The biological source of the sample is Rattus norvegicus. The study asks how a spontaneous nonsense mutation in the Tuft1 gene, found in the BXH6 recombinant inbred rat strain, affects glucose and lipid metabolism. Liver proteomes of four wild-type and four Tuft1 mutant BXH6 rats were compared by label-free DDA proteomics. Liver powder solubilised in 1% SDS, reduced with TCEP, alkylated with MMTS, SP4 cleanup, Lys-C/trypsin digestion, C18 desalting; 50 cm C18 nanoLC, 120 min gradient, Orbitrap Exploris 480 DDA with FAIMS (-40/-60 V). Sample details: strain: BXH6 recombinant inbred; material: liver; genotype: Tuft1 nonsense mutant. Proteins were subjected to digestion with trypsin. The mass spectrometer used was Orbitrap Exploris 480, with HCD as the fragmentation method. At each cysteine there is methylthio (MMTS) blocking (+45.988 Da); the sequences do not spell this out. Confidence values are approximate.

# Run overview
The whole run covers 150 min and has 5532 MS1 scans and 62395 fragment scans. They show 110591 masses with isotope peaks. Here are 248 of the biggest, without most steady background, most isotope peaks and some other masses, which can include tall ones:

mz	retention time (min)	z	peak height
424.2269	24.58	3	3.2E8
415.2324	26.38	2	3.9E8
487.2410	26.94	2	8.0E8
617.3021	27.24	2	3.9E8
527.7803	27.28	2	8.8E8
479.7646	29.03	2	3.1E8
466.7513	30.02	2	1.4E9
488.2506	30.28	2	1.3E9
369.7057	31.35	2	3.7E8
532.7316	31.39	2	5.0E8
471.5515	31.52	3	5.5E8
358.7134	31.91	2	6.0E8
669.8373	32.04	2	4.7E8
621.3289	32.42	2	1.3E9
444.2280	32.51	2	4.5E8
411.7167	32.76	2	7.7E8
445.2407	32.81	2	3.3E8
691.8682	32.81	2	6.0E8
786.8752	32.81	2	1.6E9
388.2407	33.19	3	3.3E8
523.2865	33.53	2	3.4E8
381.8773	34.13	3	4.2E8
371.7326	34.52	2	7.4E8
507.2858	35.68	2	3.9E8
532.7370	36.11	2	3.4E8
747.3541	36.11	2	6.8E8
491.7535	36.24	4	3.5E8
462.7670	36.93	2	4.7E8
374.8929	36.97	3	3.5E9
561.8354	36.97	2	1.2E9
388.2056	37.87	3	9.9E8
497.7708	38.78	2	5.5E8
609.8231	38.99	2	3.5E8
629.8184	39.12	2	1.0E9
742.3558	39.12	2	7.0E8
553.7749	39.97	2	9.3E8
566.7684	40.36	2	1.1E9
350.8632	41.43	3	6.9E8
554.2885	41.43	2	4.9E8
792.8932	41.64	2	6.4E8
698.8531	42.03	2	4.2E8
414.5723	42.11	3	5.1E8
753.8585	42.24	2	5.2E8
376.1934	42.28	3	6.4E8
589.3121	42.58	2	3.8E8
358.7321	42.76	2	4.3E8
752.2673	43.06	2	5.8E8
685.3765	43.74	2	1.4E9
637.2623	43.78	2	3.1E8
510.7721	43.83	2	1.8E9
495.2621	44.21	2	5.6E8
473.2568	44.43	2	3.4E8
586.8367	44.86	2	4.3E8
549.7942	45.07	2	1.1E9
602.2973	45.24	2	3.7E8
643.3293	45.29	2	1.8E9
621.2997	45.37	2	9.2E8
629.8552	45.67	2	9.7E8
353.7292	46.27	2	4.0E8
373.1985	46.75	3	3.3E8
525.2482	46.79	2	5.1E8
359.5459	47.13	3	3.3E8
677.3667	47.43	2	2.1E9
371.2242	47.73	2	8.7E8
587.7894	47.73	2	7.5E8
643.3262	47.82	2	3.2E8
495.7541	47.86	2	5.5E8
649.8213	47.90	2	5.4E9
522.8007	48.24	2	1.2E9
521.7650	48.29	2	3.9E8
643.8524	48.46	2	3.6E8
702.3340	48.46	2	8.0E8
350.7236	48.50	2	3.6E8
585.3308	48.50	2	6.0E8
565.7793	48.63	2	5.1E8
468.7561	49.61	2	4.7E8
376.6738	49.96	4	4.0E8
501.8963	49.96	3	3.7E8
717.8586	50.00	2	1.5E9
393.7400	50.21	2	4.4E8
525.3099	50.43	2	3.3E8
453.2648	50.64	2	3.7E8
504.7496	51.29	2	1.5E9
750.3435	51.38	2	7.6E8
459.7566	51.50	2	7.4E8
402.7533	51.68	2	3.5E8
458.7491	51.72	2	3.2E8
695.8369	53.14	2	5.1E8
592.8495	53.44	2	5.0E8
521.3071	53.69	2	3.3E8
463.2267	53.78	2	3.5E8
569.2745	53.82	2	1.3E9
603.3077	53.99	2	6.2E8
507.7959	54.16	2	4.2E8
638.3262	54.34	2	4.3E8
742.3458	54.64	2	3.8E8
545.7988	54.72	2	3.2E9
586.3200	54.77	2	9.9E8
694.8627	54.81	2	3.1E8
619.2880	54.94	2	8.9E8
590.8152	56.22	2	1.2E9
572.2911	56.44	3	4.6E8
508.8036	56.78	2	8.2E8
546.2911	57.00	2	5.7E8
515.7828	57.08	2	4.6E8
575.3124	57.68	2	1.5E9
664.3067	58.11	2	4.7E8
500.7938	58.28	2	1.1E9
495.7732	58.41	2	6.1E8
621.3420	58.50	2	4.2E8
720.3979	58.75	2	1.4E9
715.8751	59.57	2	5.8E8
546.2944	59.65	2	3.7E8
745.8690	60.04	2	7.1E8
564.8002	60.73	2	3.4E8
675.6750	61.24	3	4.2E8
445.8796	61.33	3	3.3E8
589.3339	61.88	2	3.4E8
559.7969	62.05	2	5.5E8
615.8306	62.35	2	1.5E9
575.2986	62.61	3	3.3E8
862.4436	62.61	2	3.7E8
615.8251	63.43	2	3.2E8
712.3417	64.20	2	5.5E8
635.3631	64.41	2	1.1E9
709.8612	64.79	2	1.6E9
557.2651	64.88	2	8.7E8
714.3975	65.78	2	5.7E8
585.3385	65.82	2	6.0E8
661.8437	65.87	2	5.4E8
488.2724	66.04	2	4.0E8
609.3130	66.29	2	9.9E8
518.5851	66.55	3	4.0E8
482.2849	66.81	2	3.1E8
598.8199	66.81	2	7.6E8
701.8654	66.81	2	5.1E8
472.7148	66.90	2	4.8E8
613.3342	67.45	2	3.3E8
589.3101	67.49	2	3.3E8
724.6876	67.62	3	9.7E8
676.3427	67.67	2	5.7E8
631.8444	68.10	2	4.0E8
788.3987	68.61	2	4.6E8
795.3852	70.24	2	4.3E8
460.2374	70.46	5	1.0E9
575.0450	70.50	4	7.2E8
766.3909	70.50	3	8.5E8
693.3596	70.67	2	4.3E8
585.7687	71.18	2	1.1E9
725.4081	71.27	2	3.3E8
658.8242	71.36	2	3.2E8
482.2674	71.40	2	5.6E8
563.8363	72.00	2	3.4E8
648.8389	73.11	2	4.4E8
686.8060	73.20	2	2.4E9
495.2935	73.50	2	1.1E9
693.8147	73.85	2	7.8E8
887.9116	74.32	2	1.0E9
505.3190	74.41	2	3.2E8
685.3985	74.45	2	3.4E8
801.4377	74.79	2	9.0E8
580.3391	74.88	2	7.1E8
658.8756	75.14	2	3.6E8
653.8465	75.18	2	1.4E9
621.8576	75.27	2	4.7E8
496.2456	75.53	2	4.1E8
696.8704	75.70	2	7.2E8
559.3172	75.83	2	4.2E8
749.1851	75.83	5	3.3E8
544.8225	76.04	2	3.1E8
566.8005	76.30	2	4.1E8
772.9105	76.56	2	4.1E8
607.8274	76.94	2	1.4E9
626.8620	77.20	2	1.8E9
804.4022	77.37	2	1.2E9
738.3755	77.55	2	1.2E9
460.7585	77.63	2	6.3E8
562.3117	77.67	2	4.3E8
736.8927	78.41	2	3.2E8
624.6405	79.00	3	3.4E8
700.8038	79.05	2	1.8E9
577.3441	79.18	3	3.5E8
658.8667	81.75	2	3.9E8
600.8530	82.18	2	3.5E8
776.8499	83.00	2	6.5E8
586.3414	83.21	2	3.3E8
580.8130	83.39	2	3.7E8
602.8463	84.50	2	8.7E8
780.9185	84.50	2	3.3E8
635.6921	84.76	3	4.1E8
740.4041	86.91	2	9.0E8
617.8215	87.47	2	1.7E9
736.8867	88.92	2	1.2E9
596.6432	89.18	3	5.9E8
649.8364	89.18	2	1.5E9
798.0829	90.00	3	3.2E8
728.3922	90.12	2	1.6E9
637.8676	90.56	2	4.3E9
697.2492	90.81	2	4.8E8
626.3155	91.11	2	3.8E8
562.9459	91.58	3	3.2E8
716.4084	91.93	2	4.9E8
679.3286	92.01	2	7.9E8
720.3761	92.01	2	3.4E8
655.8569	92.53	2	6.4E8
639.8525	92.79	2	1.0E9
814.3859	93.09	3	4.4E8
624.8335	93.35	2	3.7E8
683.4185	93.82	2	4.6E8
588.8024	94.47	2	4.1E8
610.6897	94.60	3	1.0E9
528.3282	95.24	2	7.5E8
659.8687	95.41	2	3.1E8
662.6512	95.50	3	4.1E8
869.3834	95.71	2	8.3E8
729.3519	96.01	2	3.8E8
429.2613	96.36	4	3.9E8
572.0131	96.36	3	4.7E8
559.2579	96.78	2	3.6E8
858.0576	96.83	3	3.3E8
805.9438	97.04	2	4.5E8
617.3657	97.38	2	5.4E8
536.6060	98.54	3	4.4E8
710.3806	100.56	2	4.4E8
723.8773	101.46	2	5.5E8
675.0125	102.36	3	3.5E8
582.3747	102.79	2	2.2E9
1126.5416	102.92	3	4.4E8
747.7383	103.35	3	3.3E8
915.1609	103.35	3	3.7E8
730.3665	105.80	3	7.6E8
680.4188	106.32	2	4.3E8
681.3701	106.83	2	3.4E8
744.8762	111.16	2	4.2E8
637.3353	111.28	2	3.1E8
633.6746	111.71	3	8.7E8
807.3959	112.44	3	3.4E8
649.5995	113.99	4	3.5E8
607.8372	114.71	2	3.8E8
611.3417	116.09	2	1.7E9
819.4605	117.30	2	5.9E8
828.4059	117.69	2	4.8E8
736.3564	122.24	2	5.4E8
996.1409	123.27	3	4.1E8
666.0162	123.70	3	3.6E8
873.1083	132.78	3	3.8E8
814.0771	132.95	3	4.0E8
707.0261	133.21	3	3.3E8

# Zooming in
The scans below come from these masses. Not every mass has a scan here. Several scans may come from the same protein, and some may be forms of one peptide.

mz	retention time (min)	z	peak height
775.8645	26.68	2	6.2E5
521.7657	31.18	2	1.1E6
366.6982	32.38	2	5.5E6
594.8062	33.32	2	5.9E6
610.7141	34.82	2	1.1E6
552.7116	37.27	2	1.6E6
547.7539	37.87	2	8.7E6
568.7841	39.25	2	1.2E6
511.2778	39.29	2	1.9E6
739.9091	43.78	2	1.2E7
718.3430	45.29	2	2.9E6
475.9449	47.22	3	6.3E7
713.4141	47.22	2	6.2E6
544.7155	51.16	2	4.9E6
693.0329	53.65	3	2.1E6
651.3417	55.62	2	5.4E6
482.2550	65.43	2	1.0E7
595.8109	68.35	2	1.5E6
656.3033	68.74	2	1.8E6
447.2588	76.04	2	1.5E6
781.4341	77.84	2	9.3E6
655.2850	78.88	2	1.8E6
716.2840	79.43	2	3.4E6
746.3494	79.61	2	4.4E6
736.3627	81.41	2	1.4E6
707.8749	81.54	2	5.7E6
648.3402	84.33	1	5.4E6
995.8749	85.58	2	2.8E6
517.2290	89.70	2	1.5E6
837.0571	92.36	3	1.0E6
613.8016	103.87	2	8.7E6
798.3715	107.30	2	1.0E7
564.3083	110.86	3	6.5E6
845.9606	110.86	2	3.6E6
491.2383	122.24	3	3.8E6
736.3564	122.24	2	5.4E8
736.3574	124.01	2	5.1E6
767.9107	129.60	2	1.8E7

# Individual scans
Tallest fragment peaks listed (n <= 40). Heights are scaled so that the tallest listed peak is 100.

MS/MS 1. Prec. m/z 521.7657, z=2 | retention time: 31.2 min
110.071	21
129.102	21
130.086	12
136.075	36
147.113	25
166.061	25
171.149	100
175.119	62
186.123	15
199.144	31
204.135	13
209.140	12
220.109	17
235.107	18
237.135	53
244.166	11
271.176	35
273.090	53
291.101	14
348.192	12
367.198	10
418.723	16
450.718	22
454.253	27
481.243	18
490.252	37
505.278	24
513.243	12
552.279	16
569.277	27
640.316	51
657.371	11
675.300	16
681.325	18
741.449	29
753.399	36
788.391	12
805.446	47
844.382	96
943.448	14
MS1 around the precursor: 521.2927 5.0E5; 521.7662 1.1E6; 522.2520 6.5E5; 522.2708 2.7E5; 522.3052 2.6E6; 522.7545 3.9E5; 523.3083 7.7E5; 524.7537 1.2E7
Proposed peptides:
  VVYENAYGK	0.99
Explained peaks: 171.149 = a2+ | 844.382 = y7+ | 136.075 = imm(Y) | 199.144 = b2+ | 147.113 = y1+ | 129.102 = y1-H2O+ | 681.325 = y6+ | 552.279 = y5+ | 186.123 = y2-H2O+ | 943.448 = y8+ | 204.135 = y2+ | 513.243 = precursor-NH3++ | 130.086 = y1-NH3+ | 367.198 = y3+

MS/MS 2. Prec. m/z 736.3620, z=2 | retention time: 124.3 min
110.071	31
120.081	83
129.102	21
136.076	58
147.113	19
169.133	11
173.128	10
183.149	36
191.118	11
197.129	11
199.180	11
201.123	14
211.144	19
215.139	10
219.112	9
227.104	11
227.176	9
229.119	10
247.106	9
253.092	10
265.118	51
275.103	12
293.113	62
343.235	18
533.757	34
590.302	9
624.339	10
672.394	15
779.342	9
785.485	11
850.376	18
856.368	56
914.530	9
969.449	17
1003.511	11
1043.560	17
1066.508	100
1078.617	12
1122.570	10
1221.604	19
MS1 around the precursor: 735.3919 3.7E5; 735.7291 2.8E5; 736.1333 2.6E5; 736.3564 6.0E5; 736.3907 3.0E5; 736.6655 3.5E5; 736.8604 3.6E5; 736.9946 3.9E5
Proposed peptides:
  EYLPIGGLADFCK	0.90
Explained peaks: 1066.508 = y10+ | 120.081 = imm(F) | 293.113 = b2+ | 136.076 = imm(Y) | 856.368 = y8+ | 265.118 = a2+ | 183.149 = internal LP-CO | 533.757 = y10++ | 129.102 = y1-H2O+ | 147.113 = y1+ | 211.144 = internal LP | 969.449 = y9+ | 275.103 = b2-H2O+ | 590.302 = y11++

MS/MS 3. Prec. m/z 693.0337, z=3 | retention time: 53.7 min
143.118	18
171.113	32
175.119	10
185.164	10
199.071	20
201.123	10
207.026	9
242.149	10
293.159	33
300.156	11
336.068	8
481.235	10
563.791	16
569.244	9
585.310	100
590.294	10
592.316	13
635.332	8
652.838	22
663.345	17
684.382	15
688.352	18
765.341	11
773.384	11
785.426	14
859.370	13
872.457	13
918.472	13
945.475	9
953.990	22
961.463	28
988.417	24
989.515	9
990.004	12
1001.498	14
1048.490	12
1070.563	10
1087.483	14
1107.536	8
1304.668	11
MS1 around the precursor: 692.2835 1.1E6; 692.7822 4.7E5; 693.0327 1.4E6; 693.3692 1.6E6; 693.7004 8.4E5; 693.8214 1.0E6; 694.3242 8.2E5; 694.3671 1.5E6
Proposed peptides:
  VAASQLTQHAGDLTVPAGGQR	0.90
Explained peaks: 585.310 = y6+ | 293.159 = y6++ | 171.113 = b2+ | 953.990 = y19++ | 688.352 = b14-H2O++ | 143.118 = a2+ | 684.382 = y7+ | 785.426 = y8+ | 918.472 = y18++ | 175.119 = y1+ | 590.294 = b12++ | 1070.563 = y11+ | 242.149 = b3+ | 201.123 = internal TV | 989.515 = y20++ | 945.475 = y19-NH3++

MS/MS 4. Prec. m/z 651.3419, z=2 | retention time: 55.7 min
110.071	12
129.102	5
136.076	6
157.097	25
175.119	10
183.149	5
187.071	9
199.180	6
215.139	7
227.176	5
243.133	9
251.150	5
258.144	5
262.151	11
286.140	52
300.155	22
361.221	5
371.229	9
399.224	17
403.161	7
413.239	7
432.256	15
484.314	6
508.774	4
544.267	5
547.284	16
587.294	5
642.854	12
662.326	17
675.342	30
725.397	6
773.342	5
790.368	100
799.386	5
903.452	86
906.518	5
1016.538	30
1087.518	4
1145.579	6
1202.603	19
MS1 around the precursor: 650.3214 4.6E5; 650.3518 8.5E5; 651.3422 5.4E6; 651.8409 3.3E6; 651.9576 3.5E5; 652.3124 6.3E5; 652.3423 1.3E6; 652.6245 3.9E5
Proposed peptides:
  VGELLDQDAVSR	0.99
Explained peaks: 790.368 = y7+ | 903.452 = y8+ | 286.140 = b3+ | 675.342 = y6+ | 1016.538 = y9+ | 157.097 = b2+ | 300.155 = internal GEL | 1202.603 = y11+ | 399.224 = b4+ | 547.284 = y5+ | 432.256 = y4+ | 262.151 = y2+ | 175.119 = y1+ | 187.071 = internal GE | 371.229 = a4+ | 243.133 = internal EL | 413.239 = internal GELL | 215.139 = internal EL-CO | 1145.579 = y10+ | 199.180 = internal LL-CO | 129.102 = a2+ | 227.176 = internal LL | 361.221 = y3+ | 773.342 = y7-NH3+ | 258.144 = a3+ | 508.774 = y9++

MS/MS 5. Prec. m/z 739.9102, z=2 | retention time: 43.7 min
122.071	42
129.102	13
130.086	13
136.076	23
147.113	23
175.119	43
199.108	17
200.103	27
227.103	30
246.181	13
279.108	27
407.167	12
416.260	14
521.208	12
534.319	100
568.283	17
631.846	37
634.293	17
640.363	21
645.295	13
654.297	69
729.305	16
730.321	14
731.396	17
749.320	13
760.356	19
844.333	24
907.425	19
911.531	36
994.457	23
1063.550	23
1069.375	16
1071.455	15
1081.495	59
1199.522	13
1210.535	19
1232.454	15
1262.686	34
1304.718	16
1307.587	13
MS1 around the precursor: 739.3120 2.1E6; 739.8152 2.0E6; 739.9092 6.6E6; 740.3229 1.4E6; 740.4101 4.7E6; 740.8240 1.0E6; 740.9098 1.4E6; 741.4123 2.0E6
Proposed peptides:
  AQPDRPVGLEQLR	0.90
Explained peaks: 534.319 = y9++ | 175.119 = y1+ | 631.846 = y11-NH3++ | 911.531 = y8+ | 1262.686 = y11-NH3+ | 200.103 = b2+ | 1063.550 = b10+ | 640.363 = y11++ | 568.283 = b5+ | 731.396 = precursor-NH3++ | 416.260 = y3+

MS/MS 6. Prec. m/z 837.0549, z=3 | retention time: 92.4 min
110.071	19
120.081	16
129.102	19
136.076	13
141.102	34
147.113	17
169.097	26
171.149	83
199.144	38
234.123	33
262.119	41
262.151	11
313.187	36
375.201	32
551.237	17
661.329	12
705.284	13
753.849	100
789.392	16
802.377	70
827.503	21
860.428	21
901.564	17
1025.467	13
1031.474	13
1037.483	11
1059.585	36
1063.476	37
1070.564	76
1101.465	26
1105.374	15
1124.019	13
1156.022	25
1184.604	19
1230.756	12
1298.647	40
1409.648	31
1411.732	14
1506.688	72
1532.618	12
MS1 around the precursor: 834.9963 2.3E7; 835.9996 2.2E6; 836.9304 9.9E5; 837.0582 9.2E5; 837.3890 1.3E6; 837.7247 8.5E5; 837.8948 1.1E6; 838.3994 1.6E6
Proposed peptides:
  VVNAPIFHVNSDDPEAVM[Oxidation]YVCK	0.90
Explained peaks: 171.149 = a2+ | 199.144 = b2+ | 1063.476 = y18++ | 313.187 = b3+ | 1101.465 = y9+ | 1156.022 = y20++ | 129.102 = y1-H2O+ | 110.071 = imm(H) | 551.237 = y9++ | 147.113 = y1+ | 120.081 = imm(F) | 1124.019 = y20-CH4SO++ | 1031.474 = y18-CH4SO++ | 136.076 = imm(Y) | 705.284 = y5+ | 1532.618 = y13+ | 1037.483 = y9-CH4SO+

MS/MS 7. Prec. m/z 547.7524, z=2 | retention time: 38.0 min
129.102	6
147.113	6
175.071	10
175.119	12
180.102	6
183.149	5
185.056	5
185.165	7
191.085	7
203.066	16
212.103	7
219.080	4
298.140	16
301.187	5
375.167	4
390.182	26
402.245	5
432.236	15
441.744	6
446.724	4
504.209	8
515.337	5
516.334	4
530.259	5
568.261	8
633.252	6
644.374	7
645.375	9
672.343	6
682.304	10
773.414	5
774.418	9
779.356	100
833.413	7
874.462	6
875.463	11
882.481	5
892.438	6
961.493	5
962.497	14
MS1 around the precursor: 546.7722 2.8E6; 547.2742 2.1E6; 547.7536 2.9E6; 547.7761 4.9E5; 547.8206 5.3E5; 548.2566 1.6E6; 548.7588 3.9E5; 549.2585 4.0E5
Proposed peptides:
  DSLPNYEEK	0.99
Explained peaks: 779.356 = y6+ | 390.182 = y6++ | 298.140 = b3-H2O+ | 203.066 = b2+ | 175.071 = a2+ | 682.304 = y5+ | 568.261 = y4+ | 504.209 = internal PNYE | 212.103 = internal PN | 633.252 = internal PNYEE | 892.438 = y7+ | 147.113 = y1+ | 129.102 = y1-H2O+ | 185.056 = b2-H2O+ | 375.167 = internal PNY | 446.724 = y7++

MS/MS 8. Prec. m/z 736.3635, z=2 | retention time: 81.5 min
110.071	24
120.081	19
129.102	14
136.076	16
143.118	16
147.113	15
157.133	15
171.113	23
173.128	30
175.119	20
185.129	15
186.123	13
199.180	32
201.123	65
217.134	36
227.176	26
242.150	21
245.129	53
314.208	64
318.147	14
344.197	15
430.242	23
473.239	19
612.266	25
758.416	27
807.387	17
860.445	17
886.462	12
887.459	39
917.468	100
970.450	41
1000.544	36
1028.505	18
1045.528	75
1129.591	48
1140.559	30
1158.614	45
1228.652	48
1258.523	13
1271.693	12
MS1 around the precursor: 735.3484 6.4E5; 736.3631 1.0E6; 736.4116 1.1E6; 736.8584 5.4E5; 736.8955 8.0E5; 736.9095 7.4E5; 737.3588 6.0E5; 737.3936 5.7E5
Proposed peptides:
  ALM[Oxidation]GLYNGQVLCK	0.90
Explained peaks: 970.450 = y8+ | 1140.559 = y10+ | 807.387 = y7+ | 136.076 = imm(Y) | 185.129 = b2+ | 147.113 = y1+ | 157.133 = a2+ | 129.102 = y1-H2O+ | 318.147 = internal LM[Oxidation]G
Likely co-fragmented peptide: SLLLQGSNEIELR (2+), giving 175.119 = y1+ | 201.123 = b2+ | 314.208 = b3+ | 860.445 = y7+ | 917.468 = y8+ | 1045.528 = y9+ | 1158.614 = y10+ | 1271.693 = y11+

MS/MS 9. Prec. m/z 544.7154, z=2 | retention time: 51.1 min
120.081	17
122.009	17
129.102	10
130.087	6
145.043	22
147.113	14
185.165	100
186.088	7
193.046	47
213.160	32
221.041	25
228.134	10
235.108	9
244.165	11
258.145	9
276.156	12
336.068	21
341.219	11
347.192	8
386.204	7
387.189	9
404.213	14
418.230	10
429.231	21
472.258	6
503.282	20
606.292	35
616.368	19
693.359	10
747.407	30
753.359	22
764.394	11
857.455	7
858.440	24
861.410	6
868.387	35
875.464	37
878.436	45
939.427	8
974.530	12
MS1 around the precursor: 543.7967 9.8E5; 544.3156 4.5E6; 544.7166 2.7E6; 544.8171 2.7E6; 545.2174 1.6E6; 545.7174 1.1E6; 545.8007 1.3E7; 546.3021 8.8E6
Proposed peptides:
  CADFGMAAEK	0.99
Explained peaks: 193.046 = a2+ | 868.387 = y8+ | 606.292 = y6+ | 221.041 = b2+ | 753.359 = y7+ | 336.068 = b3+ | 120.081 = imm(F) | 122.009 = a1+ | 147.113 = y1+ | 276.156 = y2+ | 129.102 = y1-H2O+ | 418.230 = y4+ | 258.145 = y2-H2O+ | 347.192 = y3+ | 939.427 = y9+ | 130.087 = y1-NH3+
Likely co-fragmented peptide: IVQMLVQEK (2+), giving 213.160 = b2+ | 341.219 = b3+ | 404.213 = y3+ | 472.258 = b4+ | 503.282 = y4+ | 616.368 = y5+ | 747.407 = y6+ | 875.464 = y7+ | 974.530 = y8+

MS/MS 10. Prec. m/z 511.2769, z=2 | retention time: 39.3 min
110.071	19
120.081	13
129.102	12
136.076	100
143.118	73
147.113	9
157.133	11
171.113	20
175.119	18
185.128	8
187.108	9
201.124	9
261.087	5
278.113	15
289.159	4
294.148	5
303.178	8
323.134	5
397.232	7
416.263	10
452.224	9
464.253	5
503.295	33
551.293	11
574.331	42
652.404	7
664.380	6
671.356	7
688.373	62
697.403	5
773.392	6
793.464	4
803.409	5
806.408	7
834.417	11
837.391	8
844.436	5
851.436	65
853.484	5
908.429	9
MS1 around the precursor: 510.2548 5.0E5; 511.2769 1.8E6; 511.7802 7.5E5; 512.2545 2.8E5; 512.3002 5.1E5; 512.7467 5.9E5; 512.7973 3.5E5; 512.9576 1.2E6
Proposed peptides:
  GIYNASLQR	0.99
Explained peaks: 136.076 = imm(Y) | 143.118 = a2+ | 851.436 = y7+ | 688.373 = y6+ | 574.331 = y5+ | 503.295 = y4+ | 171.113 = b2+ | 175.119 = y1+ | 278.113 = internal YN | 834.417 = y7-NH3+ | 416.263 = y3+ | 201.124 = internal SL | 303.178 = y2+

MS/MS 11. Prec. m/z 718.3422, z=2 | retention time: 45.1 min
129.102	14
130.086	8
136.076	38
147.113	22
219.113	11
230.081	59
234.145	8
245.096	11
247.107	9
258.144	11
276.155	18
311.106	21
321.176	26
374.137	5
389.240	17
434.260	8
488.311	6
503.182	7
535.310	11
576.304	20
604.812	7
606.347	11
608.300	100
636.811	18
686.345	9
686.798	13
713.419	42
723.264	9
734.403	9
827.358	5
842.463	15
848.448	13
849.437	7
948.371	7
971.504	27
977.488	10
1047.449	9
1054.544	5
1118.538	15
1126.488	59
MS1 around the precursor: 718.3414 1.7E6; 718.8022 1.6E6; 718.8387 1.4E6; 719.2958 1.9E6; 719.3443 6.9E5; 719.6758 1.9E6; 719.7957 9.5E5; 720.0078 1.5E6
Proposed peptides:
  YGPM[Oxidation]EEPQVIEK	0.99
Explained peaks: 608.300 = y10++ | 713.419 = y6+ | 136.076 = imm(Y) | 971.504 = y8+ | 147.113 = y1+ | 576.304 = y10-CH4SO++ | 636.811 = y11++ | 276.155 = y2+ | 389.240 = y3+ | 1118.538 = y9+ | 842.463 = y7+ | 129.102 = y1-H2O+ | 245.096 = internal PM[Oxidation] | 258.144 = y2-H2O+ | 723.264 = b6+ | 686.345 = precursor-CH4SO++ | 1047.449 = b9+ | 130.086 = y1-NH3+ | 503.182 = internal PM[Oxidation]EE | 948.371 = b8+ | 604.812 = y11-CH4SO++ | 488.311 = y4+ | 374.137 = internal PM[Oxidation]E | 1054.544 = y9-CH4SO+

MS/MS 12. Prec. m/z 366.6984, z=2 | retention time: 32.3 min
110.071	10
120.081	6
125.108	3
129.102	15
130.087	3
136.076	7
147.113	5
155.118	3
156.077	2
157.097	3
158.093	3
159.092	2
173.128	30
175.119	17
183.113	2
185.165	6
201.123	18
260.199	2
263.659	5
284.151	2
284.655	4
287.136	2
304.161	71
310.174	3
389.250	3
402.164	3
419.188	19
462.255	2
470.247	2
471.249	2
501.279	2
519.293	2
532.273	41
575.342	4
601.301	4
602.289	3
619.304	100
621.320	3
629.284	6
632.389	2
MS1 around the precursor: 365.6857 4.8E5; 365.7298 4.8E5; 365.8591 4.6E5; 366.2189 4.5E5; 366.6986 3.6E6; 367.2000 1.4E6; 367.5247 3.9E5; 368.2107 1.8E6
Proposed peptides:
  ISAQDAK	0.40
Explained peaks: 619.304 = y6+ | 532.273 = y5+ | 173.128 = a2+ | 201.123 = b2+ | 129.102 = y1-H2O+ | 147.113 = y1+ | 601.301 = y6-H2O+ | 402.164 = internal SAQD | 130.087 = y1-NH3+ | 602.289 = y6-NH3+ | 183.113 = b2-H2O+ | 287.136 = internal SAQ

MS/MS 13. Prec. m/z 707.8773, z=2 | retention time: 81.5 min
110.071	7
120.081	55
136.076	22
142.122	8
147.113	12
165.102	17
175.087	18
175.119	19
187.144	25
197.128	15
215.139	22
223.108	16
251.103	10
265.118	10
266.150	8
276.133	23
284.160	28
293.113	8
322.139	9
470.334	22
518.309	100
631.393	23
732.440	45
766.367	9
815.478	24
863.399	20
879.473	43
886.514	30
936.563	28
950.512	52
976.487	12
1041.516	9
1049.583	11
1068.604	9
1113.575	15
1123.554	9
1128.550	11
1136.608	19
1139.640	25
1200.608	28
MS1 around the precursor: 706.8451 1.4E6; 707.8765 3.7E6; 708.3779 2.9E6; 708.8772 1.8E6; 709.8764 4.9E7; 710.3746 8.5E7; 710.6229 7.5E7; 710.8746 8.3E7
Proposed peptides:
  LTSYAM[Oxidation]TIPFVR	0.99
Explained peaks: 518.309 = y4+ | 120.081 = imm(F) | 950.512 = y8+ | 732.440 = y6+ | 879.473 = y7+ | 886.514 = y8-CH4SO+ | 284.160 = b3-H2O+ | 1200.608 = y10+ | 187.144 = a2+ | 815.478 = y7-CH4SO+ | 631.393 = y5+ | 215.139 = b2+ | 136.076 = imm(Y) | 175.119 = y1+ | 1136.608 = y10-CH4SO+ | 223.108 = internal SY-CO | 1113.575 = y9+ | 197.128 = b2-H2O+ | 976.487 = b9-H2O+ | 1049.583 = y9-CH4SO+ | 251.103 = internal SY | 1123.554 = b10-H2O+ | 322.139 = internal SYA

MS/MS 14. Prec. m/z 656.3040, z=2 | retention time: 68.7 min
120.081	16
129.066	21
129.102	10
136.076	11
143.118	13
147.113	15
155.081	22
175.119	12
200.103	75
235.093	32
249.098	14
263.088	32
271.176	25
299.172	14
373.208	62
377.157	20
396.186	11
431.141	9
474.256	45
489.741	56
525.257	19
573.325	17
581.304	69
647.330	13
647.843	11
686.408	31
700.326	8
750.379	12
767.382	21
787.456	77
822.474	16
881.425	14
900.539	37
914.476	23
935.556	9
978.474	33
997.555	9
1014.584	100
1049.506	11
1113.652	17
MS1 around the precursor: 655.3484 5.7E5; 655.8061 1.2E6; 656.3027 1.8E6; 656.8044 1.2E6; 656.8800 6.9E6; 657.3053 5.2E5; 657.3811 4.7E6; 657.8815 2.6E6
Proposed peptides:
  CLAPMM[Oxidation]SEVIR	0.95
Explained peaks: 489.741 = y8++ | 978.474 = y8+ | 263.088 = b2+ | 235.093 = a2+ | 271.176 = y2-NH3+ | 914.476 = y8-CH4SO+ | 525.257 = y9++ | 881.425 = y7+ | 175.119 = y1+ | 750.379 = y6+ | 1049.506 = y9+
Likely co-fragmented peptide: GAAVNLTLVTPEK (2+), giving 129.066 = b2+ | 147.113 = y1+ | 200.103 = b3+ | 299.172 = b4+ | 373.208 = y3+ | 474.256 = y4+ | 573.325 = y5+ | 686.408 = y6+ | 787.456 = y7+ | 900.539 = y8+ | 1014.584 = y9+ | 1113.652 = y10+

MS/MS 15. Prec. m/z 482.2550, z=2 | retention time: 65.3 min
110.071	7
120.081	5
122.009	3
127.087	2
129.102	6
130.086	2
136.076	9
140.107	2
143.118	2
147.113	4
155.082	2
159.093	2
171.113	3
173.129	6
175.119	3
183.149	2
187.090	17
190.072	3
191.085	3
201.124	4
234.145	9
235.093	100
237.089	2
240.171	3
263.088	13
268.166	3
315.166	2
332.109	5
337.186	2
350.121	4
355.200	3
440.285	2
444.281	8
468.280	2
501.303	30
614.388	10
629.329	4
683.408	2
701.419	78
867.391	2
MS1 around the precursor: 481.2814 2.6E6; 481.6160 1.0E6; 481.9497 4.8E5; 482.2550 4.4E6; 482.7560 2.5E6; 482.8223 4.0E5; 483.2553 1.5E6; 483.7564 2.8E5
Proposed peptides:
  CISIGPISK	0.99
Explained peaks: 235.093 = a2+ | 701.419 = y7+ | 501.303 = y5+ | 263.088 = b2+ | 614.388 = y6+ | 234.145 = y2+ | 444.281 = y4+ | 173.129 = internal IS-CO | 129.102 = y1-H2O+ | 332.109 = b3-H2O+ | 201.124 = internal IS | 147.113 = y1+ | 350.121 = b3+ | 268.166 = internal IGP | 355.200 = internal SIGP | 122.009 = a1+ | 171.113 = internal IG | 155.082 = internal GP | 683.408 = y7-H2O+ | 130.086 = y1-NH3+ | 143.118 = internal IG-CO | 127.087 = internal GP-CO

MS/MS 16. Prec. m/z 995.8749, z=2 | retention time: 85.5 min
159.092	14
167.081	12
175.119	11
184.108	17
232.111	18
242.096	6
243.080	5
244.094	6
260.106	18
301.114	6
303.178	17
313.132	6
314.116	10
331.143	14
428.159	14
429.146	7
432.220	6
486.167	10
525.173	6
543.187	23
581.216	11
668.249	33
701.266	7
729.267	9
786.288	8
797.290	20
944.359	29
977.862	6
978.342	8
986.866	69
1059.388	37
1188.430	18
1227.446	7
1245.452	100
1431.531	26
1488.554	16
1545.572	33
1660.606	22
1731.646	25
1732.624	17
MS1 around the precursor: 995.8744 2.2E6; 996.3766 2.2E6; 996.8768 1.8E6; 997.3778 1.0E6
Proposed peptides:
  QMADGGWGEDFESCEQR	0.99
Explained peaks: 1245.452 = y10+ | 986.866 = precursor-H2O++ | 1059.388 = y8+ | 668.249 = y5+ | 1545.572 = y13+ | 944.359 = y7+ | 1431.531 = y11+ | 1731.646 = y15+ | 543.187 = b6-NH3+ | 1660.606 = y14+ | 797.290 = y6+ | 232.111 = a2+ | 260.106 = b2+ | 1188.430 = y9+ | 303.178 = y2+ | 1488.554 = y12+ | 428.159 = b4-H2O+ | 159.092 = imm(W) | 331.143 = b3+ | 175.119 = y1+ | 581.216 = y4+ | 486.167 = b5-NH3+ | 314.116 = b3-NH3+ | 729.267 = b7-NH3+ | 786.288 = b8-NH3+ | 429.146 = b4-NH3+ | 1227.446 = y10-H2O+ | 432.220 = y3+ | 301.114 = internal ADGG | 244.094 = internal ADG | 313.132 = b3-H2O+ | 242.096 = b2-H2O+ | 243.080 = b2-NH3+

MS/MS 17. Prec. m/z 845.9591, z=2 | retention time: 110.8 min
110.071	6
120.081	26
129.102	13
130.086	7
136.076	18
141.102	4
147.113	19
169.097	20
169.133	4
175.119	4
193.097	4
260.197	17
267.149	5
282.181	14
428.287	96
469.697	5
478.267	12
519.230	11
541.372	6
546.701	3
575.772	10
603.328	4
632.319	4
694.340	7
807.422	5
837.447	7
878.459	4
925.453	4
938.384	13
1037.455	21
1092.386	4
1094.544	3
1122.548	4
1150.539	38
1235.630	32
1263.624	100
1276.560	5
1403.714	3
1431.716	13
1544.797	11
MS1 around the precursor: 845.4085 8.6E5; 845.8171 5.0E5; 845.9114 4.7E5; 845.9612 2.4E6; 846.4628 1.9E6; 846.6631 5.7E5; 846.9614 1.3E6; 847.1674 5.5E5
Proposed peptides:
  RFGLEGCEVLIPALK	0.99
Explained peaks: 1263.624 = b11+ | 428.287 = y4+ | 1150.539 = b10+ | 1235.630 = a11+ | 120.081 = imm(F) | 1037.455 = b9+ | 169.097 = internal PA | 147.113 = y1+ | 260.197 = y2+ | 282.181 = internal IPA | 129.102 = y1-H2O+ | 1431.716 = b13+ | 938.384 = b8+ | 1544.797 = b14+ | 519.230 = b9++ | 575.772 = b10++ | 130.086 = y1-NH3+ | 837.447 = precursor-NH3++ | 541.372 = y5+ | 469.697 = b8++ | 141.102 = internal PA-CO | 632.319 = b11++ | 1122.548 = a10+ | 603.328 = b5+ | 1403.714 = a13+

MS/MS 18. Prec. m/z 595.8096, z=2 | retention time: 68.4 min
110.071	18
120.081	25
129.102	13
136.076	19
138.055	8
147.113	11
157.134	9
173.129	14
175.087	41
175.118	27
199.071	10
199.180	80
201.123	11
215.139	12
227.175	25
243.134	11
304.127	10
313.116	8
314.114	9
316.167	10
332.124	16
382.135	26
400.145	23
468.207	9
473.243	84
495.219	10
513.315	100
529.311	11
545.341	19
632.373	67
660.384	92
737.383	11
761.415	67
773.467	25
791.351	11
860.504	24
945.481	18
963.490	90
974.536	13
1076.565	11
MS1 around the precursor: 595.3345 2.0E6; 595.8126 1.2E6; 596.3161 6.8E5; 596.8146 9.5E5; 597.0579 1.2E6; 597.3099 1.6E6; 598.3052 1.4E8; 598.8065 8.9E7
Proposed peptides:
  ESNSLFPAGIR	0.99
Explained peaks: 513.315 = y5+ | 660.384 = y6+ | 175.118 = y1+ | 773.467 = y7+ | 120.081 = imm(F) | 860.504 = y8+ | 400.145 = b4-H2O+ | 974.536 = y9+ | 316.167 = internal FPA | 199.071 = b2-H2O+ | 313.116 = b3-H2O+

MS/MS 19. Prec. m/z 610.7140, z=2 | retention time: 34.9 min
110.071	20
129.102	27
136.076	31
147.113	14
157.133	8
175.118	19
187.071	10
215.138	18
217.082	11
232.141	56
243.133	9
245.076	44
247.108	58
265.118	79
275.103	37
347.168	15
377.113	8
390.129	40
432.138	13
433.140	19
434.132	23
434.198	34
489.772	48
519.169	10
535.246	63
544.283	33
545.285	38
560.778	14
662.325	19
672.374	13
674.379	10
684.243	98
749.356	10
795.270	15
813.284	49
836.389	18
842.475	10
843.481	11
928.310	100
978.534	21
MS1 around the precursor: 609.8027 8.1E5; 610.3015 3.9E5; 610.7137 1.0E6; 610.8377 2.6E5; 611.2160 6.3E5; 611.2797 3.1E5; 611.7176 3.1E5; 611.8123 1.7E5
Proposed peptides:
  EYDECTSDGR	0.99
Explained peaks: 928.310 = y8+ | 684.243 = y6+ | 265.118 = a2+ | 535.246 = y5+ | 232.141 = y2+ | 813.284 = y7+ | 245.076 = internal DE | 390.129 = b3-H2O+ | 275.103 = b2-H2O+ | 434.198 = y4+ | 136.076 = imm(Y) | 175.118 = y1+ | 347.168 = y3+ | 795.270 = y7-H2O+ | 217.082 = internal DE-CO | 519.169 = b4-H2O+

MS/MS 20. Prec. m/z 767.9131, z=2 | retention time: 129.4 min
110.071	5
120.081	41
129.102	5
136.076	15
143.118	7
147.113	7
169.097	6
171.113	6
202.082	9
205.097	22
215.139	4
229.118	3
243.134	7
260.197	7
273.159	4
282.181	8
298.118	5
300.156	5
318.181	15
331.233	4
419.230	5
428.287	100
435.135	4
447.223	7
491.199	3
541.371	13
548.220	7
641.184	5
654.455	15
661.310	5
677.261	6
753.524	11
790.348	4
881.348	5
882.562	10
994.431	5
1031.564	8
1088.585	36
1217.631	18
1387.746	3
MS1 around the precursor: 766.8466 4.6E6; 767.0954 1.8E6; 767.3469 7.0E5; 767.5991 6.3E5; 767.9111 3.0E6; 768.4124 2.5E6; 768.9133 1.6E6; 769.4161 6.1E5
Compared with scan 17, the neutral mass is about 156.09 Da lighter. The peaks in common include scan 17's y1+, y2+, y4+ and y5+. Shifted by that mass: that scan's b9+ to 881.348 (b8+ here), b10+ to 994.431 (b9+ here).
Proposed peptides:
  FGLEGCEVLIPALK	0.90
Explained peaks: 428.287 = y4+ | 120.081 = imm(F) | 1088.585 = y10+ | 205.097 = b2+ | 1217.631 = y11+ | 654.455 = y6+ | 318.181 = b3+ | 541.371 = y5+ | 753.524 = y7+ | 882.562 = y8+ | 1031.564 = y9+ | 282.181 = internal IPA | 447.223 = b4+ | 243.134 = internal LE | 260.197 = y2+ | 147.113 = y1+ | 143.118 = internal GL-CO | 171.113 = internal GL | 169.097 = internal PA | 300.156 = internal GLE | 994.431 = b9+ | 129.102 = y1-H2O+ | 419.230 = a4+ | 881.348 = b8+ | 215.139 = internal LE-CO | 331.233 = y3+ | 435.135 = internal GCEV | 229.118 = internal EV | 491.199 = internal CEVL

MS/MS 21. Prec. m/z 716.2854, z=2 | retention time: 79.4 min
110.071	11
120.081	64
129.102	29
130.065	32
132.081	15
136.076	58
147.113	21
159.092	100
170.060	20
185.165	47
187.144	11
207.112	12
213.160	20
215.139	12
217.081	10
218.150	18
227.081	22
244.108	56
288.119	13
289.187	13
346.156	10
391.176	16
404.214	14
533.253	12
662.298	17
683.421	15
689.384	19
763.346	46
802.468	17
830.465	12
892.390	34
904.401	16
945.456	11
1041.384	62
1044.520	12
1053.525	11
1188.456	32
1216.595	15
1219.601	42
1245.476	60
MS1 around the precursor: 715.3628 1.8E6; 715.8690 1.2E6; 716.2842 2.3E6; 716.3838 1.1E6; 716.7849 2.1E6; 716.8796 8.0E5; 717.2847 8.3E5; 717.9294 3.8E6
Proposed peptides:
  WGFCETEEDAAK	0.99
Explained peaks: 159.092 = imm(W) | 120.081 = imm(F) | 1041.384 = y9+ | 1245.476 = y11+ | 244.108 = b2+ | 763.346 = y7+ | 892.390 = y8+ | 1188.456 = y10+ | 129.102 = y1-H2O+ | 147.113 = y1+ | 218.150 = y2+ | 662.298 = y6+ | 391.176 = b3+ | 404.214 = y4+ | 289.187 = y3+ | 533.253 = y5+

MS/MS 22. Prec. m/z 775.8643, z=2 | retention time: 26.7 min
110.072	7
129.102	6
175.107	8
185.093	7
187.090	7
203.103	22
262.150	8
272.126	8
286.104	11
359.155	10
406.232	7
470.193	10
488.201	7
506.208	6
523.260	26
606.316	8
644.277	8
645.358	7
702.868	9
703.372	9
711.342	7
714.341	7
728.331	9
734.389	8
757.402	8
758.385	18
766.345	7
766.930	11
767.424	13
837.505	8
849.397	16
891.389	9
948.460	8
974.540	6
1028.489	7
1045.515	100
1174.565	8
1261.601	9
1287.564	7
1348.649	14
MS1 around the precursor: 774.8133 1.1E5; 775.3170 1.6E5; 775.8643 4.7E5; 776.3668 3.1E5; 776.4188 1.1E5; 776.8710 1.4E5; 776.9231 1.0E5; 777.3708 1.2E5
Proposed peptides:
  TTSSEPVDQAEATSK	0.99
Explained peaks: 1045.515 = y10+ | 523.260 = y10++ | 203.103 = b2+ | 849.397 = y8+ | 1348.649 = y13+ | 359.155 = b4-H2O+ | 1261.601 = y12+ | 948.460 = y9+ | 272.126 = b3-H2O+ | 1174.565 = y11+ | 175.107 = a2+ | 606.316 = y6+ | 1028.489 = y10-NH3+ | 488.201 = b5-H2O+ | 406.232 = y4+ | 185.093 = b2-H2O+ | 506.208 = b5+ | 129.102 = y1-H2O+

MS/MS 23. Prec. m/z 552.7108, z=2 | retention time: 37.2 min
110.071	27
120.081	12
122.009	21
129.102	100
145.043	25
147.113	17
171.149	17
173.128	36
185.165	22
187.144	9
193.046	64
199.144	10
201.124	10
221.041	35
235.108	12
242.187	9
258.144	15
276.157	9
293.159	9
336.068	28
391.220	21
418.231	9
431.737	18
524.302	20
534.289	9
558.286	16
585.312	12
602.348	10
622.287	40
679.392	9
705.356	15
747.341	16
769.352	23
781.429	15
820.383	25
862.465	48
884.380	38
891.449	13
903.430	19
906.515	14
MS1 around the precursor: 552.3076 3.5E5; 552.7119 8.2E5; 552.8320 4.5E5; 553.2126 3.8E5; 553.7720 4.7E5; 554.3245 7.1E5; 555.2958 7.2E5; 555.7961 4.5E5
Relative to scan 9, the neutral mass is about 15.99 Da heavier. The peaks in common include scan 9's b2+, b3+, y1+, y2+ and y4+. Moved by the same mass: that scan's y6+ to 622.287, y7+ to 769.352, y8+ to 884.380.
Proposed peptides:
  CADFGM[Oxidation]AAEK	0.99
Explained peaks: 129.102 = y1-H2O+ | 193.046 = a2+ | 622.287 = y6+ | 884.380 = y8+ | 221.041 = b2+ | 336.068 = b3+ | 820.383 = y8-CH4SO+ | 769.352 = y7+ | 122.009 = a1+ | 147.113 = y1+ | 558.286 = y6-CH4SO+ | 705.356 = y7-CH4SO+ | 258.144 = y2-H2O+ | 120.081 = imm(F) | 276.157 = y2+ | 418.231 = y4+

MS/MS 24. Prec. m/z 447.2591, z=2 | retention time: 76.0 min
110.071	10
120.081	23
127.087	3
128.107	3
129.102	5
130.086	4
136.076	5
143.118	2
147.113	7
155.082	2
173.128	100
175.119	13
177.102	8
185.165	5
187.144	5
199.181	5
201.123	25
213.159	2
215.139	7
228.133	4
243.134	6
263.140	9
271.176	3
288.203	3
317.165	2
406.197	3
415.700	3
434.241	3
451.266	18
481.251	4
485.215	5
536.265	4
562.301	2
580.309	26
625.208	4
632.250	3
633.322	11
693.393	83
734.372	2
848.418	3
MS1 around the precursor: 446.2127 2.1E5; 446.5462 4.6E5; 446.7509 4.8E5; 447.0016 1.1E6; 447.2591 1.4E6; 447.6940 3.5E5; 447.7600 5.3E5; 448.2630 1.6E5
Proposed peptides:
  SILEYLR	0.85
Explained peaks: 173.128 = a2+ | 693.393 = y5+ | 580.309 = y4+ | 201.123 = b2+ | 451.266 = y3+ | 175.119 = y1+ | 215.139 = internal LE-CO | 243.134 = internal LE | 136.076 = imm(Y) | 434.241 = y3-NH3+ | 271.176 = y2-NH3+ | 288.203 = y2+ | 406.197 = internal LEY | 562.301 = y4-H2O+

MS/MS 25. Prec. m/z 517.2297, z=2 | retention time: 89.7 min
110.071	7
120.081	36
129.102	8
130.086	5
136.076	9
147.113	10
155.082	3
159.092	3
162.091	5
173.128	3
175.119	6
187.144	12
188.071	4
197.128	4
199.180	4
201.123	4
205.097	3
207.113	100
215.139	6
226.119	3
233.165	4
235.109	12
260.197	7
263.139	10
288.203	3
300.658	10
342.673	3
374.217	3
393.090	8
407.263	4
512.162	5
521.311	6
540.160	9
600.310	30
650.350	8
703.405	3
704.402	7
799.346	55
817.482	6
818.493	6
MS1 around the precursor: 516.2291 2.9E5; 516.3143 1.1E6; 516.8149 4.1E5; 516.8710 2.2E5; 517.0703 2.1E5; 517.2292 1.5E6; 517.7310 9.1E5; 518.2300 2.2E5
Proposed peptides:
  SFCENFLK	0.99
Explained peaks: 207.113 = a2+ | 799.346 = y6+ | 120.081 = imm(F) | 235.109 = b2+ | 147.113 = y1+ | 540.160 = internal FCEN | 393.090 = internal CEN | 650.350 = y5+ | 129.102 = y1-H2O+ | 260.197 = y2+ | 521.311 = y4+ | 130.086 = y1-NH3+ | 407.263 = y3+

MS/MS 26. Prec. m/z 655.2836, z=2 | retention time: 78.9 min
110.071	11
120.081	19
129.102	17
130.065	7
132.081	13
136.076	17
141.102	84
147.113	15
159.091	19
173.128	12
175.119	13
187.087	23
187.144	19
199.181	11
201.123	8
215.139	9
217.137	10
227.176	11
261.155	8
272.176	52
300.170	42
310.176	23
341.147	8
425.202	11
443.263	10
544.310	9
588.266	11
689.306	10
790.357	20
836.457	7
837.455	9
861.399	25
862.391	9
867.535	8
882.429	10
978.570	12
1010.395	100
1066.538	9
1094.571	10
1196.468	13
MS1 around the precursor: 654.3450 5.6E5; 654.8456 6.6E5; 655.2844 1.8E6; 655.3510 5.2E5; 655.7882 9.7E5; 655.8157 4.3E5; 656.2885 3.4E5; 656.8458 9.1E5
Proposed peptides:
  LWCATTYDYK	0.99
Explained peaks: 1010.395 = y8+ | 272.176 = a2+ | 300.170 = b2+ | 861.399 = y7+ | 310.176 = y2+ | 790.357 = y6+ | 159.091 = imm(W) | 129.102 = y1-H2O+ | 136.076 = imm(Y) | 147.113 = y1+ | 1196.468 = y9+ | 588.266 = y4+ | 425.202 = y3+

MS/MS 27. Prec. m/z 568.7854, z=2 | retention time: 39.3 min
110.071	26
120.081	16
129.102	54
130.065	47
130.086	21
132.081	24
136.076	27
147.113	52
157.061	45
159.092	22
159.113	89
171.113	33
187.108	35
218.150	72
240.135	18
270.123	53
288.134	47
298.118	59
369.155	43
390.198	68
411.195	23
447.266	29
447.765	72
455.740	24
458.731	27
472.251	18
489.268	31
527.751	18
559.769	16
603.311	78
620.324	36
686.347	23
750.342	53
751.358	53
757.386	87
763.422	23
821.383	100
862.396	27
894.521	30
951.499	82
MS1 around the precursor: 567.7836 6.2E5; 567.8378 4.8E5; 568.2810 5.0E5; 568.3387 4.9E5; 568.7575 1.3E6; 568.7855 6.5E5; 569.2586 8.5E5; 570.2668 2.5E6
Proposed peptides:
  GTVQMGLDTSK	0.90
Explained peaks: 129.102 = y1-H2O+ | 751.358 = y7+ | 147.113 = y1+ | 620.324 = y6+ | 862.396 = y8-NH3+ | 130.086 = y1-NH3+ | 240.135 = b3-H2O+ | 559.769 = precursor-H2O++

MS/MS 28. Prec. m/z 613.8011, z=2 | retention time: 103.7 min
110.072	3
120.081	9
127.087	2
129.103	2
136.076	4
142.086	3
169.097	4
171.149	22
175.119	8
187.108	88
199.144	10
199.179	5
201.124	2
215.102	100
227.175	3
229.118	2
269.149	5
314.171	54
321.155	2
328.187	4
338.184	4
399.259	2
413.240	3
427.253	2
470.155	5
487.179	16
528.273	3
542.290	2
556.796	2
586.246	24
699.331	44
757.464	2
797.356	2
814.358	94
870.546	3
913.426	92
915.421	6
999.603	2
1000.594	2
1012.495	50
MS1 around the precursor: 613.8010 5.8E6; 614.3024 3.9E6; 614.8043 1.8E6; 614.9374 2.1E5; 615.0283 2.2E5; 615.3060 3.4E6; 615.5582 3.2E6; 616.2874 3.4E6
Proposed peptides:
  DVVVDLVCYR	0.99
Explained peaks: 215.102 = b2+ | 814.358 = y6+ | 913.426 = y7+ | 187.108 = a2+ | 314.171 = b3+ | 1012.495 = y8+ | 699.331 = y5+ | 586.246 = y4+ | 171.149 = internal VV-CO | 487.179 = y3+ | 199.144 = internal VV | 175.119 = y1+ | 470.155 = y3-NH3+ | 136.076 = imm(Y) | 328.187 = internal VDL | 338.184 = y2+ | 413.240 = b4+ | 427.253 = internal VVDL | 201.124 = internal DL-CO | 229.118 = internal DL | 321.155 = y2-NH3+

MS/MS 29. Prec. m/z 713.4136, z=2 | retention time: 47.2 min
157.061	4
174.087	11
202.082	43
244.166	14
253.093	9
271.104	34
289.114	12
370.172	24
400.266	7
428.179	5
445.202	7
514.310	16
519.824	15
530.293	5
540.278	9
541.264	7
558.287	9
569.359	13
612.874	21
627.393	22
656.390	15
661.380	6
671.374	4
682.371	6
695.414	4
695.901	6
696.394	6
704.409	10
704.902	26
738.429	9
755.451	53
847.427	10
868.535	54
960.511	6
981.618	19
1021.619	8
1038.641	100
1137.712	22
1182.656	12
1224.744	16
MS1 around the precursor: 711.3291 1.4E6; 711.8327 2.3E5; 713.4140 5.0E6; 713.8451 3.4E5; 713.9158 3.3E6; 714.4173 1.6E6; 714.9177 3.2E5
Proposed peptides:
  NSSVGLIQLNRPK	0.99
Explained peaks: 1038.641 = y9+ | 868.535 = y7+ | 755.451 = y6+ | 202.082 = b2+ | 271.104 = b3-H2O+ | 704.902 = precursor-NH3++ | 370.172 = b4-H2O+ | 627.393 = y5+ | 1137.712 = y10+ | 612.874 = y11++ | 981.618 = y8+ | 514.310 = y4+ | 1224.744 = y11+ | 656.390 = y12++ | 519.824 = y9++ | 244.166 = y2+ | 569.359 = y10++ | 1182.656 = b11+ | 289.114 = b3+ | 174.087 = a2+ | 704.409 = precursor-H2O++ | 540.278 = b6-H2O+ | 558.287 = b6+ | 738.429 = y6-NH3+ | 1021.619 = y9-NH3+ | 400.266 = y3+ | 445.202 = b5+ | 541.264 = b6-NH3+ | 530.293 = a6+ | 428.179 = b5-NH3+ | 671.374 = b7+

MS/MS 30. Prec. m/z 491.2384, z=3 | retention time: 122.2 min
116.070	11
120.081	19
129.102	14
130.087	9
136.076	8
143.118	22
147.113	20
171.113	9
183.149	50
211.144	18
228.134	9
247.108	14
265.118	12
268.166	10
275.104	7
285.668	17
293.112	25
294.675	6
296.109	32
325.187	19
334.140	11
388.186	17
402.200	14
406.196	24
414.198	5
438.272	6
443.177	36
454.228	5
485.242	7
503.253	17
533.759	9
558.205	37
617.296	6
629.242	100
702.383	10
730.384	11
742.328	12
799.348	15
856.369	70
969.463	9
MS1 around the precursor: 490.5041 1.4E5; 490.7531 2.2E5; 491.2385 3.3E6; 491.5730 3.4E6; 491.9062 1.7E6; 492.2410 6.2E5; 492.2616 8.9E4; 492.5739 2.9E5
Same neutral mass as scan 2, in a different charge state, but 2 min earlier. Shared peaks include scan 2's b2+, y1+, y8+, y9+ and y10++.
Proposed peptides:
  EYLPIGGLADFCK	0.99
Explained peaks: 629.242 = y5+ | 856.369 = y8+ | 183.149 = internal LP-CO | 558.205 = y4+ | 443.177 = y3+ | 296.109 = y2+ | 293.112 = b2+ | 406.196 = b3+ | 143.118 = internal IG-CO | 147.113 = y1+ | 120.081 = imm(F) | 325.187 = internal PIGG | 211.144 = internal LP | 503.253 = b4+ | 388.186 = b3-H2O+ | 799.348 = y7+ | 129.102 = y1-H2O+ | 265.118 = a2+ | 742.328 = y6+ | 334.140 = internal ADF | 730.384 = b7+ | 702.383 = a7+ | 268.166 = internal PIG | 228.134 = internal IGG | 533.759 = y10++ | 130.087 = y1-NH3+ | 969.463 = y9+ | 171.113 = internal IG | 136.076 = imm(Y) | 275.104 = b2-H2O+ | 438.272 = internal PIGGL

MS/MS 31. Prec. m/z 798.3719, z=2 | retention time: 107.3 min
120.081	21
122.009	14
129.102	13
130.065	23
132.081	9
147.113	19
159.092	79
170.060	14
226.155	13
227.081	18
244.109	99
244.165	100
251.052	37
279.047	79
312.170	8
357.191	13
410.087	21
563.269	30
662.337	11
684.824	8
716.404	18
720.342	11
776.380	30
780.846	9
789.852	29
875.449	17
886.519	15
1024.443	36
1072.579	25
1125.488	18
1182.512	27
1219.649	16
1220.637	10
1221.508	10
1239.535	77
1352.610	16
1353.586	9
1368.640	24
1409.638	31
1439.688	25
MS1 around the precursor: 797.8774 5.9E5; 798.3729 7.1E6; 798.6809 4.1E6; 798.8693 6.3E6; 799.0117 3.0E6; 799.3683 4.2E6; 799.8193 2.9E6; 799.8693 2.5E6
Proposed peptides:
  WGLGGTCVNVGCIPK	0.90
Explained peaks: 244.165 = y2+ | 244.109 = b2+ | 159.092 = imm(W) | 1239.535 = y12+ | 251.052 = internal TC | 1024.443 = y9+ | 1409.638 = y14+ | 563.269 = y5+ | 776.380 = y7+ | 789.852 = precursor-NH3++ | 1182.512 = y11+ | 147.113 = y1+ | 1125.488 = y10+ | 875.449 = y8+ | 1352.610 = y13+ | 129.102 = y1-H2O+ | 226.155 = y2-H2O+ | 357.191 = b3+ | 662.337 = y6+

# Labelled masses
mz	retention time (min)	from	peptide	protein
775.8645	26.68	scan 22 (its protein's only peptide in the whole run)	TTSSEPVDQAEATSK	Wtap (rests on one peptide)
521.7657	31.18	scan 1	VVYENAYGK	Txnrd1
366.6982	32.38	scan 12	ISAQDAK (only a guess)	Echs1, if the peptide is right
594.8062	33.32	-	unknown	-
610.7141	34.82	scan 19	EYDECTSDGR	Sel1l
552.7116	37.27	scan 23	CADFGM[Oxidation]AAEK	Pccb
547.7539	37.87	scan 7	DSLPNYEEK	Adi1
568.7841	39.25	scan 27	GTVQMGLDTSK	Plin4
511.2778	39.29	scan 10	GIYNASLQR	Amine oxidase (Q7TP38)
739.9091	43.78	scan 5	AQPDRPVGLEQLR	Adi1
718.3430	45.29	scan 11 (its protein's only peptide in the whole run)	YGPM[Oxidation]EEPQVIEK	Gpx4 (rests on one peptide)
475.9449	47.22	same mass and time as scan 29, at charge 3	NSSVGLIQLNRPK	Echs1
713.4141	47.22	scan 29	NSSVGLIQLNRPK	Echs1
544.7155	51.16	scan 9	CADFGMAAEK	Pccb
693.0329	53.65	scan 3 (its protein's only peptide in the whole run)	VAASQLTQHAGDLTVPAGGQR	Arfip1 (rests on one peptide)
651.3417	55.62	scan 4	VGELLDQDAVSR	Adprs
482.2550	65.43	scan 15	CISIGPISK	Lss
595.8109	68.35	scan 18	ESNSLFPAGIR	Usp24
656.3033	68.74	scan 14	CLAPMM[Oxidation]SEVIR	Hadha
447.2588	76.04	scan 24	SILEYLR	Lrrc47
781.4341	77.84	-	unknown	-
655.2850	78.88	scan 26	LWCATTYDYK	Sel1l
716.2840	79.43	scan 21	WGFCETEEDAAK	Sel1l
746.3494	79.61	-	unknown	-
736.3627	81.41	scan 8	ALM[Oxidation]GLYNGQVLCK	Hadha
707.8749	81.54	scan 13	LTSYAM[Oxidation]TIPFVR	Hadha
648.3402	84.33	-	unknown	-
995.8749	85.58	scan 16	QMADGGWGEDFESCEQR	Lss
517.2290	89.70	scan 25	SFCENFLK	Usp24
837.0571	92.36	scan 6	VVNAPIFHVNSDDPEAVM[Oxidation]YVCK	Ogdh
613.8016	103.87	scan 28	DVVVDLVCYR	Ogdh (or a close relative)
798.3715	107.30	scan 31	WGLGGTCVNVGCIPK	Txnrd1 (or a close relative)
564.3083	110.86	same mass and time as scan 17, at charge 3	RFGLEGCEVLIPALK	Ogdh
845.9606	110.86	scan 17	RFGLEGCEVLIPALK	Ogdh
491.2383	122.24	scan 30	EYLPIGGLADFCK	Got2
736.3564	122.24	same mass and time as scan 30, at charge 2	EYLPIGGLADFCK	Got2
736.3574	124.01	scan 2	EYLPIGGLADFCK	Got2
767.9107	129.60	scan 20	FGLEGCEVLIPALK	Ogdh

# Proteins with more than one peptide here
- Scans 1 and 31: 2 peptides of Thioredoxin reductase 1, cytoplasmic (Txnrd1, O89049). These scans cover residues 53-67 and 125-133 of its 499 residues. 1 of the peptides could also come from a close relative.
- Scans 5 and 7: 2 peptides of Acireductone dioxygenase (Adi1, Q562C9). These scans cover residues 20-32 and 72-80 of its 179 residues.
- Scans 6, 17, 20 and 28: 4 peptides of 2-oxoglutarate dehydrogenase complex component E1 (Ogdh, Q5XI78). These scans cover residues 277-291, 467-488 and 500-509 of its 1023 residues. 1 of the peptides could also come from a close relative.
- Scans 8, 13 and 14: 3 peptides of Trifunctional enzyme subunit alpha, mitochondrial (Hadha, Q64428). These scans cover residues 268-279, 338-350 and 550-560 of its 763 residues.
- Scans 15 and 16: 2 peptides of Lanosterol synthase (Lss, P48450). These scans cover residues 333-341 and 624-640 of its 733 residues.
- Scans 18 and 25: 2 peptides of ubiquitinyl hydrolase 1 (Usp24, A0A8I6A2B7). These scans cover residues 1217-1224 and 1374-1384 of its 2637 residues.
- Scans 19, 21 and 26: 3 peptides of Protein sel-1 homolog 1 (Sel1l, Q80Z70). These scans cover residues 137-146, 151-160 and 165-176 of its 794 residues.